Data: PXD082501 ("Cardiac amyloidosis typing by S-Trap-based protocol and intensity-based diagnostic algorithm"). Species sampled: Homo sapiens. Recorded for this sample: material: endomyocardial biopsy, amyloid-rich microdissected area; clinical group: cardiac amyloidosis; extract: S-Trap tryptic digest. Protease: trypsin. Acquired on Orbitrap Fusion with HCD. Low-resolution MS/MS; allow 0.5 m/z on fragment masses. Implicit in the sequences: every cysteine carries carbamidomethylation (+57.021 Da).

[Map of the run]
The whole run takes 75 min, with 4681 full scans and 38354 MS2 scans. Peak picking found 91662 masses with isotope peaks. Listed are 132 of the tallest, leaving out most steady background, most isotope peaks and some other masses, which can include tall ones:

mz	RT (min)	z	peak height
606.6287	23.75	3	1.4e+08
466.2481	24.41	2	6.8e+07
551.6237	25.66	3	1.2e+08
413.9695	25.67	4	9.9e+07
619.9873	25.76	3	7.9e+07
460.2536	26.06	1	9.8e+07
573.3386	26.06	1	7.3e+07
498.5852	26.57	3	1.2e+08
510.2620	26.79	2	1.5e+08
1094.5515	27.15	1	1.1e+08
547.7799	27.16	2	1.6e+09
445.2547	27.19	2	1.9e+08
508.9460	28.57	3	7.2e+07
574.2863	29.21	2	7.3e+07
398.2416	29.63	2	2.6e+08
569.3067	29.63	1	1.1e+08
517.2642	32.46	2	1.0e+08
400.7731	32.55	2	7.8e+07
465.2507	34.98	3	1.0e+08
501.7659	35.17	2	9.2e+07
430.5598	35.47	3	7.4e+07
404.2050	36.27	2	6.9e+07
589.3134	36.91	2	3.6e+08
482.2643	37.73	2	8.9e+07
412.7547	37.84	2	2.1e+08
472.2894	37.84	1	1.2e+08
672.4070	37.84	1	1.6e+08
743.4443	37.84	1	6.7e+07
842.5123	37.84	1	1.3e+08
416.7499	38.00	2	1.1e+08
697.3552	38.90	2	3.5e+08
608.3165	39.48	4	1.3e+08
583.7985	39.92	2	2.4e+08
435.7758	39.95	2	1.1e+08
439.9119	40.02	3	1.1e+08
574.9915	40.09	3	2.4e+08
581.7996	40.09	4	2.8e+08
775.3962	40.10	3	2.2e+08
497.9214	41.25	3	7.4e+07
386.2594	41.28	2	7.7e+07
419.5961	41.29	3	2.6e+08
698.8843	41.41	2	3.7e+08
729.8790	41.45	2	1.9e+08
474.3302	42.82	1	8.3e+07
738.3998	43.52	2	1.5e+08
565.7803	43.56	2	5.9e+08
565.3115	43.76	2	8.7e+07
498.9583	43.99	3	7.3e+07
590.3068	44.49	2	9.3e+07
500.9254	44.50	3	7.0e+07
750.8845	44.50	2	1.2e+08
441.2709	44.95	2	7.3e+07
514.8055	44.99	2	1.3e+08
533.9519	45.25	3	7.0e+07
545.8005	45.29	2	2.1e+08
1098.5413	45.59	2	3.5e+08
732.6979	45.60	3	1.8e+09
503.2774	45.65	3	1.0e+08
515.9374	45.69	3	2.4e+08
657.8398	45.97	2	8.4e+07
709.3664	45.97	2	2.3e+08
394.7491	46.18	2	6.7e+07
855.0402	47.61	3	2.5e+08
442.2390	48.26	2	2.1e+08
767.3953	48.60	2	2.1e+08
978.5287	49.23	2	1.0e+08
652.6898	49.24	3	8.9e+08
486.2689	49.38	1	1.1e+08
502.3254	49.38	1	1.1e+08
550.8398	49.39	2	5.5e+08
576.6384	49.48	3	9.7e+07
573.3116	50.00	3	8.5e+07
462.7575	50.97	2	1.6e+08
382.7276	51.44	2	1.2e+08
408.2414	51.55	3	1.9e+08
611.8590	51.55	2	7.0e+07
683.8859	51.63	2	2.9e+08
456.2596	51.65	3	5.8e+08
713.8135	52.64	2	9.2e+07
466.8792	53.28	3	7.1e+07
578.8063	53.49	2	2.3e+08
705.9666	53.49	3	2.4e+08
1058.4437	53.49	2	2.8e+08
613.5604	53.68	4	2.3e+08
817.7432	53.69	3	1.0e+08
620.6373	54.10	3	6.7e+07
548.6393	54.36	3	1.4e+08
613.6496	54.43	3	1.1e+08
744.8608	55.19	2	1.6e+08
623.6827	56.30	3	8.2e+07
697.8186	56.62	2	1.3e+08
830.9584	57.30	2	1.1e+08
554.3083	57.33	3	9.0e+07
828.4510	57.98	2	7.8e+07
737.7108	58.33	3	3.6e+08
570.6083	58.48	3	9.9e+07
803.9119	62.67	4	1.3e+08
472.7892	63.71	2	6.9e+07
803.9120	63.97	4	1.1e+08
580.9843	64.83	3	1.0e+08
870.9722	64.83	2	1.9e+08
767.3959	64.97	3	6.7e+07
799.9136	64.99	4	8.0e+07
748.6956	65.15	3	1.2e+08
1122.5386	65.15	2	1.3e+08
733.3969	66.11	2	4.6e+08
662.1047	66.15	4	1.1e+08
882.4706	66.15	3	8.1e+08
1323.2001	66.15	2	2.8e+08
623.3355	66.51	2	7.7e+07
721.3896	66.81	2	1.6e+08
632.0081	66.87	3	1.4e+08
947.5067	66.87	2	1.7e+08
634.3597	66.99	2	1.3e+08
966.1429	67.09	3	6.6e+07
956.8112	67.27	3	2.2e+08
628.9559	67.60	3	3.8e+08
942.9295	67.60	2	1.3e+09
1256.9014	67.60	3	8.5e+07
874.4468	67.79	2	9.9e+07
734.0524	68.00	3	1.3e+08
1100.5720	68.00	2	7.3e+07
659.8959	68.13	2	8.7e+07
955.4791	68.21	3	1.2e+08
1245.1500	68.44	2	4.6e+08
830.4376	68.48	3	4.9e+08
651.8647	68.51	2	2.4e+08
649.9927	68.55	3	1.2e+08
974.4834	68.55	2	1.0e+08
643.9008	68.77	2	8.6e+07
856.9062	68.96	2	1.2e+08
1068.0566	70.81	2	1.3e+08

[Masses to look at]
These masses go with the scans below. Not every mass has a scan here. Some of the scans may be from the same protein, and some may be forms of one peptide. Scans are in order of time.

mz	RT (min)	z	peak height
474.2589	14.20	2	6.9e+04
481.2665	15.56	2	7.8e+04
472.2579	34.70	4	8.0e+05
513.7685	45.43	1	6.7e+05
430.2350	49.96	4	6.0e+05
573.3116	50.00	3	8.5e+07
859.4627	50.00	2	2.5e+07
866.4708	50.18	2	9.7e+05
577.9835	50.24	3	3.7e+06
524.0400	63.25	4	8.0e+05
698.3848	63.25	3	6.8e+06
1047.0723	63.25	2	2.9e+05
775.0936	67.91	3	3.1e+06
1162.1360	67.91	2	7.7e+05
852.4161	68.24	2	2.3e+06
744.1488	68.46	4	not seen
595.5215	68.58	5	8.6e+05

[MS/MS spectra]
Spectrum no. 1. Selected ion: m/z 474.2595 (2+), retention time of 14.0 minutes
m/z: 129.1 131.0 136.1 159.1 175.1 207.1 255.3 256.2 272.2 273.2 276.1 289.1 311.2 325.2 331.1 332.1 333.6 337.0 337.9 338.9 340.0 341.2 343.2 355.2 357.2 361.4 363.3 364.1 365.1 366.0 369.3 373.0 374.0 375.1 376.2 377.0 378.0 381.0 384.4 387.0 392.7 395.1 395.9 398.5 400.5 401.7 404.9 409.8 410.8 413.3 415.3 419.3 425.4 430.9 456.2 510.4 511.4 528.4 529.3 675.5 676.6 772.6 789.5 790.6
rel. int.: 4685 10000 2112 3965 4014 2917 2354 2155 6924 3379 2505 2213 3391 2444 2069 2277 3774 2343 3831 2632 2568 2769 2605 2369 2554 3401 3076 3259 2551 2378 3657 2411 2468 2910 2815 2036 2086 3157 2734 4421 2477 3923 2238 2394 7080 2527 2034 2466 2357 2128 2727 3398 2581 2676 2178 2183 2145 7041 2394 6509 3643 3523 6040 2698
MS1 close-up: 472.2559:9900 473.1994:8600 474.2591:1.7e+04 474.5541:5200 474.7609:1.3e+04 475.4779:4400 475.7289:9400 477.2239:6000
Interpreted peaks: 175.1 is y1 +R | 272.2 is y2 +P | 400.5 is y3 +K | 528.4 is y4 +Q | 675.5 is y5 +F | 789.5 is y6 +N | 430.9 is y7(2+) +A | 159.1 is b2 +SA | 131.0 is a2 | 401.7 is y3 M+1 | 529.3 is y4 M+1 | 676.6 is y5 M+1 | 790.6 is y6 M+1
Sequence: SANFQKPR (confidence 99%)

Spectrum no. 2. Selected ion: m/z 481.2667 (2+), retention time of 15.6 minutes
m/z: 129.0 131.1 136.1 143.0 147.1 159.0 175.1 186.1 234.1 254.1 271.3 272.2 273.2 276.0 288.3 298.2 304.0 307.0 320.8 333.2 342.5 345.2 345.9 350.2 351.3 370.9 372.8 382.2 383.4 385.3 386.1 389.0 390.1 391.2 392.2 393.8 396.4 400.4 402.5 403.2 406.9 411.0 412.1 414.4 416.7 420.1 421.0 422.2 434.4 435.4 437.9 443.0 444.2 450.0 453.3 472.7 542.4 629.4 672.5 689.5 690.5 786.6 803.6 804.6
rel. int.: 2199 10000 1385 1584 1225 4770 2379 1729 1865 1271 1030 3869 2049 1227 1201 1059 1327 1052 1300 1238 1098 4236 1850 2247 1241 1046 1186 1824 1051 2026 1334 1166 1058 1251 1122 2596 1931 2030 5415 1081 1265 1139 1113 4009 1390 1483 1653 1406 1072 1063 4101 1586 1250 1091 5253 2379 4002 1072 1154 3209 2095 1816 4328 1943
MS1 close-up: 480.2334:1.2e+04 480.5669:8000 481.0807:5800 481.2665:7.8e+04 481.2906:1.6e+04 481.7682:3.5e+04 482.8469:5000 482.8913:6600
Compared with scan 1, the neutral mass is about 14.01 Da heavier. Shared peaks include that scan's b2, y1 and y2. Shifted by that mass, divided by the ion's charge: that scan's y3 to 414.4, y4 to 542.4, y5 to 689.5, y6 to 803.6, y7(2+) to 437.9.
Interpreted peaks: 175.1 is y1 +R | 272.2 is y2 +P | 414.4 is y3 +K[+14.0157] | 542.4 is y4 +Q | 689.5 is y5 +F | 345.2 is y5(2+) | 803.6 is y6 +N | 402.5 is y6(2+) | 437.9 is y7(2+) +A | 159.0 is b2 +SA | 420.1 is b4 +NF | 396.4 is y3-H2O | 131.1 is a2 | 672.5 is b6-H2O or y5-NH3 | 804.6 is y6 M+1
Sequence: SANFQK[+14.0157]PR (confidence 85%)

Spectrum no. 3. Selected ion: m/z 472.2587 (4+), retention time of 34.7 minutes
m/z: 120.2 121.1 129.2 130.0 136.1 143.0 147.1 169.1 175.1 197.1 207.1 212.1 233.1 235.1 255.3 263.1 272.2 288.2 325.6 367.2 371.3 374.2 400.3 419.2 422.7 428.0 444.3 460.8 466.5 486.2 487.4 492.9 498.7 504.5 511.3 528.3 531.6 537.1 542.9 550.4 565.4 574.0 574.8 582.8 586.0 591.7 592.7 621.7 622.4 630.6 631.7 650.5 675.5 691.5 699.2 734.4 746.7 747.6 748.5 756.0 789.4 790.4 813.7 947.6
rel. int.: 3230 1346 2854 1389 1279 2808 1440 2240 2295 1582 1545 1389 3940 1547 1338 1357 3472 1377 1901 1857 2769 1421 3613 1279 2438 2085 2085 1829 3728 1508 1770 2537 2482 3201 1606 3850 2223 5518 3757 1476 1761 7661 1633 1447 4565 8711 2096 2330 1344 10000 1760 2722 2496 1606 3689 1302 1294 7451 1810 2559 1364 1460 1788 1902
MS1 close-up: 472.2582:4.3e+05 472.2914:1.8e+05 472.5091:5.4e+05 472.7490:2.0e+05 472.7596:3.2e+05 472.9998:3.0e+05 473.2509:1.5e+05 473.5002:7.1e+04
Relative to scan 1, the neutral mass is about 938.50 Da heavier. The peaks in common include scan 1's y1, y2, y3, y4, y5 and y6.
Interpreted peaks: 175.1 is y1 +R | 272.2 is y2 +P | 400.3 is y3 +K | 528.3 is y4 +Q | 675.5 is y5 +F | 789.4 is y6 +N | 947.6 is y8 +SA | 574.0 is y10(2+) +GK[+14.0157] | 630.6 is y11(2+) +L | 699.2 is y12(2+) +H | 466.5 is y12(3+) | 756.0 is y13(2+) +N | 504.5 is y13(3+) | 813.7 is y14(2+) +D | 542.9 is y14(3+) | 591.7 is y15(3+) +F | 511.3 is y4-NH3 | 233.1 is a2 | 120.2 is F immonium
Sequence: LFDNHLGK[+14.0157]SANFQKPR (confidence 85%)

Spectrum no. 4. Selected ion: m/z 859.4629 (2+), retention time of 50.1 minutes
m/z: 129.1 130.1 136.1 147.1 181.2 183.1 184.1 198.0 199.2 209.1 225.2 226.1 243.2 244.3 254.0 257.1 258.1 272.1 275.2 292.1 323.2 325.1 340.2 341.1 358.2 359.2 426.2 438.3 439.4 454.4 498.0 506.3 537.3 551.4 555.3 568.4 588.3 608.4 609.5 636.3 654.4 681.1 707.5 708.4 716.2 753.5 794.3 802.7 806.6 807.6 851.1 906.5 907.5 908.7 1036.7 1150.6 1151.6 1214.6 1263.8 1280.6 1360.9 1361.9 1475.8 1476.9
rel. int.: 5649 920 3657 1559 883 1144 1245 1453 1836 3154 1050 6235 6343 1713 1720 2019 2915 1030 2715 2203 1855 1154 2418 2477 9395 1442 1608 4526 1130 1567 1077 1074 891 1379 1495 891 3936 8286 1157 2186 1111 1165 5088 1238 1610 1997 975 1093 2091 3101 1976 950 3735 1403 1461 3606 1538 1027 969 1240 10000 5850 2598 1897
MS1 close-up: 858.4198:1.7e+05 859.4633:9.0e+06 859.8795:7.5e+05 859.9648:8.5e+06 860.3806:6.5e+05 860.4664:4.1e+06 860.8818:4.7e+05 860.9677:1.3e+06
Interpreted peaks: 147.1 is y1 +K | 275.2 is y2 +Q | 438.3 is y3 +Y | 551.4 is y4 +L | 608.4 is y5 +G | 707.5 is y6 +V | 806.6 is y7 +V | 907.5 is y8 +T | 454.4 is y8(2+) | 1036.7 is y9 +E | 1150.6 is y10 +N | 1263.8 is y11 +L | 1360.9 is y12 +P | 681.1 is y12(2+) | 1475.8 is y13 +D | 802.7 is y14(2+) +K | 243.2 is b2 +NK | 358.2 is b3 +D | 568.4 is b5 +PL | 506.3 is b9(2+) | 1280.6 is b12 +VGL | 129.1 is y1-H2O | 257.1 is y2-H2O | 258.1 is y2-NH3 | 225.2 is b2-H2O | 226.1 is b2-NH3 | 340.2 is b3-H2O | 341.1 is b3-NH3 | 794.3 is b7-NH3 | 654.4 is a6 | 136.1 is Y immonium | 359.2 is b3 M+1 | 439.4 is y3 M+1 | 609.5 is y5 M+1 | 708.4 is y6 M+1 | 908.7 is y8 M+1 | 1151.6 is y10 M+1 | 1361.9 is y12 M+1 | 1476.9 is y13 M+1
Sequence: NKDPLNETVVGLYQK (confidence 99%)

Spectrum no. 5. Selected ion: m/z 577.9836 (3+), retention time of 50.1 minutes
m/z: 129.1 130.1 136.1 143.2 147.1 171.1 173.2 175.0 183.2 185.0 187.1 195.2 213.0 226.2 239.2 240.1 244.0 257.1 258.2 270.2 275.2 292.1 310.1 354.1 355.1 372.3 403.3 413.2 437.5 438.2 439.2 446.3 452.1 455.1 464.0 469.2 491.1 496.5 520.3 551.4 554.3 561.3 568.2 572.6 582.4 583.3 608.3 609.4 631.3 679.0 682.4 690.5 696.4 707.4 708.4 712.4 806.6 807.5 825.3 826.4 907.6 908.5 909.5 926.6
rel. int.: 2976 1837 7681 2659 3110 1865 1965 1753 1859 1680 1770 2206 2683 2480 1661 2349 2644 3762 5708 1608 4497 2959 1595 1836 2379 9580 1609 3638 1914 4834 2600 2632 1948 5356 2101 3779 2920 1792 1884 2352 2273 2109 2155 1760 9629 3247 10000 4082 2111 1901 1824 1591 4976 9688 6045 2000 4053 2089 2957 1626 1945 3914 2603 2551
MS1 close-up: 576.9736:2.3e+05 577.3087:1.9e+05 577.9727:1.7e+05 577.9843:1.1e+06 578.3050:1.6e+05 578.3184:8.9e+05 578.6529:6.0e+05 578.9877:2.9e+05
Against scan 4, this peptide measures about 14.02 Da heavier. Recurring here: scan 4's y1, y2, y3, y4, y5, y6, y7 and y8. Shifted by that mass: scan 4's b2 to 257.1, b3 to 372.3, b5 to 582.4.
Interpreted peaks: 147.1 is y1 +K | 275.2 is y2 +Q | 438.2 is y3 +Y | 551.4 is y4 +L | 608.3 is y5 +G | 707.4 is y6 +V | 806.6 is y7 +V | 907.6 is y8 +T | 257.1 is b2 +NK[+14.0157] | 372.3 is b3 +D | 469.2 is b4 +P | 582.4 is b5 +L | 696.4 is b6 +N | 413.2 is b7(2+) +E | 926.6 is b8 +T | 464.0 is b8(2+) | 258.2 is y2-NH3 | 239.2 is b2-H2O | 355.1 is b3-NH3 | 129.1 is y1-H2O or b2(2+) | 136.1 is Y immonium | 583.3 is b5 M+1 | 609.4 is y5 M+1 | 807.5 is y7 M+1
Sequence: NK[+14.0157]DPLNETVVGLYQK (confidence 55%); or NKD[+14.0157]PLNETVVGLYQK (confidence 35%)
Localization is not certain.

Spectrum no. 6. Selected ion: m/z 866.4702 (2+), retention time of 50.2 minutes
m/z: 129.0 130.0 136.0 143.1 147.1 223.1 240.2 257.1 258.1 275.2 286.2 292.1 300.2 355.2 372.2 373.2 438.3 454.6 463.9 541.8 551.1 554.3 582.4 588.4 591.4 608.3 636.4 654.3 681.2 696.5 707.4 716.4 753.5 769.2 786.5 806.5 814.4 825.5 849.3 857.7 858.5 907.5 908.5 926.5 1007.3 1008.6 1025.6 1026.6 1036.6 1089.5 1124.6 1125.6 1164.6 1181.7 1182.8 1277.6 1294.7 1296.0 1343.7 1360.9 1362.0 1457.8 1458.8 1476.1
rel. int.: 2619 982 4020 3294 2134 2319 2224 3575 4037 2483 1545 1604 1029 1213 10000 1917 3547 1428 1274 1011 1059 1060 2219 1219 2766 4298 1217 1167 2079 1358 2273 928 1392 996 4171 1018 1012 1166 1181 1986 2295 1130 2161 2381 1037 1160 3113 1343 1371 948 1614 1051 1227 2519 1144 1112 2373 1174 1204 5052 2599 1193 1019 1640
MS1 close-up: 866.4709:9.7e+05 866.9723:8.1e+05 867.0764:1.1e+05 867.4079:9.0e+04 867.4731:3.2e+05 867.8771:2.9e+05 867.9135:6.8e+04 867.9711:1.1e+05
Compared with scan 4, this peptide measures about 14.01 Da heavier. The peaks in common include scan 4's y2, y3, y5, y6, y7, y8, y9 and y12. Moved by the same mass: that scan's b2 to 257.1, b3 to 372.2, b5 to 582.4, b12 to 1294.7.
Interpreted peaks: 147.1 is y1 +K | 275.2 is y2 +Q | 438.3 is y3 +Y | 608.3 is y5 +GL | 707.4 is y6 +V | 806.5 is y7 +V | 907.5 is y8 +T | 1036.6 is y9 +E | 1360.9 is y12 +PLN | 257.1 is b2 +NK[+14.0157] | 372.2 is b3 +D | 582.4 is b5 +PL | 696.5 is b6 +N | 825.5 is b7 +E | 926.5 is b8 +T | 463.9 is b8(2+) | 1025.6 is b9 +V | 1124.6 is b10 +V | 1181.7 is b11 +G | 1294.7 is b12 +L | 1457.8 is b13 +Y | 1343.7 is y12-NH3 | 240.2 is b2-NH3 | 355.2 is b3-NH3 | 908.5 is b8-H2O | 1008.6 is b9-NH3 | 1164.6 is b11-NH3 | 1277.6 is b12-NH3 | 591.4 is y5-NH3 or b11(2+) | 857.7 is prec-H2O(2+) | 136.0 is Y immonium | 373.2 is b3 M+1 | 1026.6 is b9 M+1 | 1125.6 is b10 M+1 | 1182.8 is b11 M+1 | 1362.0 is y12 M+1 | 1458.8 is b13 M+1
Sequence: NK[+14.0157]DPLNETVVGLYQK (confidence 85%)

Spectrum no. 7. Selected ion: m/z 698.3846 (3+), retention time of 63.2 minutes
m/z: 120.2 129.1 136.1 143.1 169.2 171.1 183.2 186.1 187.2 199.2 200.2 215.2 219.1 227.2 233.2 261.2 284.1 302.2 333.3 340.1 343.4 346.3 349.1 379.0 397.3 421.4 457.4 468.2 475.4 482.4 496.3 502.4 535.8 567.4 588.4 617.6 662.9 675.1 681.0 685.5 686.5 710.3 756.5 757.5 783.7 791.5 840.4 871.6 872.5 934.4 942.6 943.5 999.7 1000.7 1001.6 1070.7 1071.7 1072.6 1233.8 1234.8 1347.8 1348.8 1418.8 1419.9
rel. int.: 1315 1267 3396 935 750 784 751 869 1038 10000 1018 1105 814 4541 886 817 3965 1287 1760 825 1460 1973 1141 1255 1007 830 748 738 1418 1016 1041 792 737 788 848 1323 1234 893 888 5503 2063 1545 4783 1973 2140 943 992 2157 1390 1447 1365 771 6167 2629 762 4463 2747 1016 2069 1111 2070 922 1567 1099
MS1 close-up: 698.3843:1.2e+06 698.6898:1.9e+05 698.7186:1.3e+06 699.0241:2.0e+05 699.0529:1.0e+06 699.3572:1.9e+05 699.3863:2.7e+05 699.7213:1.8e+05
Interpreted peaks: 346.3 is y3 +K[+14.0157]GK | 475.4 is y4 +E | 588.4 is y5 +I | 685.5 is y6 +P | 343.4 is y6(2+) | 756.5 is y7 +A | 379.0 is y7(2+) | 871.6 is y8 +D | 942.6 is y9 +A | 999.7 is y10 +G | 1070.7 is y11 +A | 535.8 is y11(2+) | 1233.8 is y12 +Y | 617.6 is y12(2+) | 1347.8 is y13 +N | 1418.8 is y14 +A | 710.3 is y14(2+) | 783.7 is y15(2+) +F | 840.4 is y16(2+) +L | 934.4 is y18(2+) +ST | 227.2 is b2 +LL | 129.1 is y1-H2O | 187.2 is y2-NH3 | 457.4 is y4-H2O | 397.3 is b4-H2O | 567.4 is b11-H2O(2+) | 199.2 is a2 | 120.2 is F immonium | 136.1 is Y immonium | 686.5 is y6 M+1 | 757.5 is y7 M+1 | 872.5 is y8 M+1 | 943.5 is y9 M+1 | 1000.7 is y10 M+1 | 1071.7 is y11 M+1 | 1234.8 is y12 M+1 | 1348.8 is y13 M+1 | 1419.9 is y14 M+1
Sequence: LLSTLFANYAGADAPIEK[+14.0157]GK (confidence 85%)

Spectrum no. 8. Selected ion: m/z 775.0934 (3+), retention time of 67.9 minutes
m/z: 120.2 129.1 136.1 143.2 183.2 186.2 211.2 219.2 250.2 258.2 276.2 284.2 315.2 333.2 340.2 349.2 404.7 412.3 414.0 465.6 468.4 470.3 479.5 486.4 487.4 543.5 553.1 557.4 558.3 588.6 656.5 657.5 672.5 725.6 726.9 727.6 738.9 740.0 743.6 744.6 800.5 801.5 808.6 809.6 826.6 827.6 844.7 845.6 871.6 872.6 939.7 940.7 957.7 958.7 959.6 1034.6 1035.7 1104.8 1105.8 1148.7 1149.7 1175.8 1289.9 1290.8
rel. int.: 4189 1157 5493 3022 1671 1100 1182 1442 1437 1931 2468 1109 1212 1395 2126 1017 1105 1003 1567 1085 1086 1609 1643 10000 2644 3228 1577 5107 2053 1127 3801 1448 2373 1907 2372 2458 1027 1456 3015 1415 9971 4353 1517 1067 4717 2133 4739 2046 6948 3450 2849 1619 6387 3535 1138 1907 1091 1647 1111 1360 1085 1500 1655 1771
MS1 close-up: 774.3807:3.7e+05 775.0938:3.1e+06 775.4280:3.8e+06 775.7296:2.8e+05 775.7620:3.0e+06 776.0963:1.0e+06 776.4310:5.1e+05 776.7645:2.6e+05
Interpreted peaks: 276.2 is y2 +EK | 486.4 is y4 +PI | 557.4 is y5 +A | 672.5 is y6 +D | 800.5 is y8 +GA | 871.6 is y9 +A | 1034.6 is y10 +Y | 1148.7 is y11 +N | 543.5 is b5 | 656.5 is b6 +L | 844.7 is b8 +ST | 957.7 is b9 +L | 479.5 is b9(2+) | 1104.8 is b10 +F | 553.1 is b10(2+) | 1175.8 is b11 +A | 588.6 is b11(2+) | 1289.9 is b12 +N | 726.9 is b13(2+) +Y | 468.4 is y4-H2O | 939.7 is b9-H2O | 725.6 is b7-H2O or y7-H2O | 743.6 is b7 or y7 | 826.6 is b16(2+) or b8-H2O | 120.2 is F immonium | 136.1 is Y immonium | 487.4 is y4 M+1 | 558.3 is y5 M+1 | 657.5 is b6 M+1 | 801.5 is y8 M+1 | 845.6 is b8 M+1 | 872.6 is y9 M+1 | 940.7 is b9-H2O M+1 | 958.7 is b9 M+1 | 1035.7 is y10 M+1 | 1105.8 is b10 M+1 | 1149.7 is y11 M+1
Sequence: SSLK[+14.0157]LLSTLFANYAGADAPIEK (confidence 70%)

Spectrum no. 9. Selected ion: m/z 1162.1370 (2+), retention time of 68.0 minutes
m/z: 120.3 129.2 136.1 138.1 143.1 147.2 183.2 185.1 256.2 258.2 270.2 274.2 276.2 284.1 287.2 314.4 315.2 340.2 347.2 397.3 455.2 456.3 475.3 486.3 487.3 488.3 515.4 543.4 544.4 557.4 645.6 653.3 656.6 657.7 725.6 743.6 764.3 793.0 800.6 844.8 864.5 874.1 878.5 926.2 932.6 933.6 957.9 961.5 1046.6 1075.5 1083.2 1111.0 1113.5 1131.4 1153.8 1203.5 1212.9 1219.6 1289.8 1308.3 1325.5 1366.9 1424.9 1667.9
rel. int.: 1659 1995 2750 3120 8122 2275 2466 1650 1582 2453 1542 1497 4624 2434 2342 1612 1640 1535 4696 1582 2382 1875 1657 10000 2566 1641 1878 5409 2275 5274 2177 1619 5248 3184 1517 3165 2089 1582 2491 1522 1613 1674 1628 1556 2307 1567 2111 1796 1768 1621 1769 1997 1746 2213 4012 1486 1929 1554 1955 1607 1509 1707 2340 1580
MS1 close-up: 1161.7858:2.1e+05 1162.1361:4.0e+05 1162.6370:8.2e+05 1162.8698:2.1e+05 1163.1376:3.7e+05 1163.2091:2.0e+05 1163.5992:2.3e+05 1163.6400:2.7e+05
Interpreted peaks: 147.2 is y1 +K | 276.2 is y2 +E | 486.3 is y4 +PI | 557.4 is y5 +A | 800.6 is y8 +GAD | 1219.6 is y12 | 1667.9 is y16 | 543.4 is b5 | 656.6 is b6 +L | 1289.8 is b12 | 645.6 is b12(2+) | 129.2 is y1-H2O | 258.2 is y2-H2O | 270.2 is b3-H2O | 725.6 is b7-H2O | 515.4 is a5 | 1424.9 is a13 | 743.6 is b7 or y7 | 120.3 is F immonium | 136.1 is Y immonium | 487.3 is y4 M+1 | 544.4 is b5 M+1
Sequence: SSLK[+14.0157]LLSTLFANYAGADAPIEK (confidence 85%)

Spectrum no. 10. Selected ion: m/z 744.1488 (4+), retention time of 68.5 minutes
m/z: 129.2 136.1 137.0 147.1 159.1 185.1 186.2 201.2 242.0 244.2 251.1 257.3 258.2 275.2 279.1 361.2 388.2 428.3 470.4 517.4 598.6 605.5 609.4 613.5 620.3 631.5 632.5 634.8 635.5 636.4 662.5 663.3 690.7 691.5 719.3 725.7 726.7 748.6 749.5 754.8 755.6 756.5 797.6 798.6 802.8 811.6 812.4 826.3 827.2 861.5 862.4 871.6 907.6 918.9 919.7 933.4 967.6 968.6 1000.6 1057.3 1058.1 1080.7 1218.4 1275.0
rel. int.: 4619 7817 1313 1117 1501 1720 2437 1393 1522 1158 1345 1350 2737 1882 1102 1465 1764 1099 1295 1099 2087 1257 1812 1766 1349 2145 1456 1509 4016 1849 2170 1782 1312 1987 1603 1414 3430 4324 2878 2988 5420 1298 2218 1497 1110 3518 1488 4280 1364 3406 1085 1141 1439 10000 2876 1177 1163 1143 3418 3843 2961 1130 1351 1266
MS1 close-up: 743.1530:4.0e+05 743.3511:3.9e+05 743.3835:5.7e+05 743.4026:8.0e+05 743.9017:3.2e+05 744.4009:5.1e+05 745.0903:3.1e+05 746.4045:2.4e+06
Interpreted peaks: 147.1 is y1 +K | 275.2 is y2 +Q | 388.2 is y3 +L | 635.5 is y5 +GW[+3.9949] | 748.6 is y6 +I | 797.6 is y14(2+) | 186.2 is b2 +GK | 620.3 is b6 | 967.6 is b9 +FSL | 1080.7 is b10 +I | 609.4 is b11(2+) +H | 726.7 is b13(2+) +YA | 754.8 is b14(2+) +G | 811.6 is b15(2+) +I | 918.9 is b17(2+) +VD | 1057.3 is b19(2+) +YN | 129.2 is y1-H2O | 257.3 is y2-H2O | 136.1 is Y immonium | 636.4 is y5 M+1
Sequence: GKPEAHFSLIHYAGIVDYNIIGW[+3.9949]LQK (confidence 85%)

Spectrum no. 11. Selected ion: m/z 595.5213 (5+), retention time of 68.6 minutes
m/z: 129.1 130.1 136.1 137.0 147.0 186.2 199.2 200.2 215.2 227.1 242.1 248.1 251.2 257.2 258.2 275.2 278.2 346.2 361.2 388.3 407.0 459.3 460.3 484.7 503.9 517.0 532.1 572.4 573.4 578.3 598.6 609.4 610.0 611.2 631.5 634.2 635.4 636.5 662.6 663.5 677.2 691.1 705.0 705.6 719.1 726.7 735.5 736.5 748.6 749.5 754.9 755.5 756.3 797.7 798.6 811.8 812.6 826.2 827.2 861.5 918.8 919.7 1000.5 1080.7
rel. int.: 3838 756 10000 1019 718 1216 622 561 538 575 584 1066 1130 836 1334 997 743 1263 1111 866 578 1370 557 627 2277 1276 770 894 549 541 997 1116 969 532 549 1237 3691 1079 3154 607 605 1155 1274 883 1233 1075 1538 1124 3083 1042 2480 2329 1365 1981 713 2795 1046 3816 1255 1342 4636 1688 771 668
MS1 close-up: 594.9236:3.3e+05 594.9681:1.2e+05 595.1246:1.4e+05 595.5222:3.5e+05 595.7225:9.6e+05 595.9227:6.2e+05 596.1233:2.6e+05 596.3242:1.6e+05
The same neutral mass as scan 10, at another charge and at about the same time. The peaks in common include that scan's b15(2+), b17(2+), y1, y2, y3, y5, y6 and y14(2+).
Interpreted peaks: 147.0 is y1 +K | 275.2 is y2 +Q | 388.3 is y3 +L | 578.3 is y4 +W[+3.9949] | 635.4 is y5 +G | 748.6 is y6 +I | 861.5 is y7 +I | 677.2 is y11(2+) | 797.7 is y14(2+) +AGI | 186.2 is b2 +GK | 242.1 is b5(2+) +PEA | 1080.7 is b10 | 609.4 is b11(2+) +H | 691.1 is b12(2+) +Y | 726.7 is b13(2+) +A | 754.9 is b14(2+) +G | 503.9 is b14(3+) | 811.8 is b15(2+) +I | 918.8 is b17(2+) +VD | 1000.5 is b18(2+) +Y | 129.1 is y1-H2O | 257.2 is y2-H2O | 258.2 is y2-NH3 | 136.1 is Y immonium | 636.5 is y5 M+1 | 749.5 is y6 M+1
Sequence: GKPEAHFSLIHYAGIVDYNIIGW[+3.9949]LQK (confidence 90%)

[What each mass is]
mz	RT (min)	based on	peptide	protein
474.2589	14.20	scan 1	SANFQKPR	MYH7
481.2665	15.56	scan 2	SANFQK[+14.0157]PR	MYH7
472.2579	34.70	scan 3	LFDNHLGK[+14.0157]SANFQKPR	MYH7
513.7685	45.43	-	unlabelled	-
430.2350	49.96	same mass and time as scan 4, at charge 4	NKDPLNETVVGLYQK	MYH7 (or a close relative)
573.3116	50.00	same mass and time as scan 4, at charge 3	NKDPLNETVVGLYQK	MYH7 (or a close relative)
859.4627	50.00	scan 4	NKDPLNETVVGLYQK	MYH7 (or a close relative)
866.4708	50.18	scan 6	NK[+14.0157]DPLNETVVGLYQK	MYH7 (or a close relative)
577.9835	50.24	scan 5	NK[+14.0157]DPLNETVVGLYQK (site uncertain)	MYH7 (or a close relative)
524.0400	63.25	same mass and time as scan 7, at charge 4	LLSTLFANYAGADAPIEK[+14.0157]GK	MYH7
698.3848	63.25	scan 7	LLSTLFANYAGADAPIEK[+14.0157]GK	MYH7
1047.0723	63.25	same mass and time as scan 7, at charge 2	LLSTLFANYAGADAPIEK[+14.0157]GK	MYH7
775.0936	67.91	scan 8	SSLK[+14.0157]LLSTLFANYAGADAPIEK (uncertain)	MYH7, if the peptide is right
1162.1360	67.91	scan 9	SSLK[+14.0157]LLSTLFANYAGADAPIEK	MYH7
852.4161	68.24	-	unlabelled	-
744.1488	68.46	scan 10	GKPEAHFSLIHYAGIVDYNIIGW[+3.9949]LQK	MYH7
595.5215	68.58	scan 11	GKPEAHFSLIHYAGIVDYNIIGW[+3.9949]LQK	MYH7

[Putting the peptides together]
- Scans 1, 2, 3, 4, 5, 6, 7, 9, 10 and 11: 6 peptides of Myosin-7 (MYH7, P12883). These scans cover residues 552-567 and 571-635 of its 1935 residues. 1 of the peptides could also come from a close relative. Scan 8 may belong here too.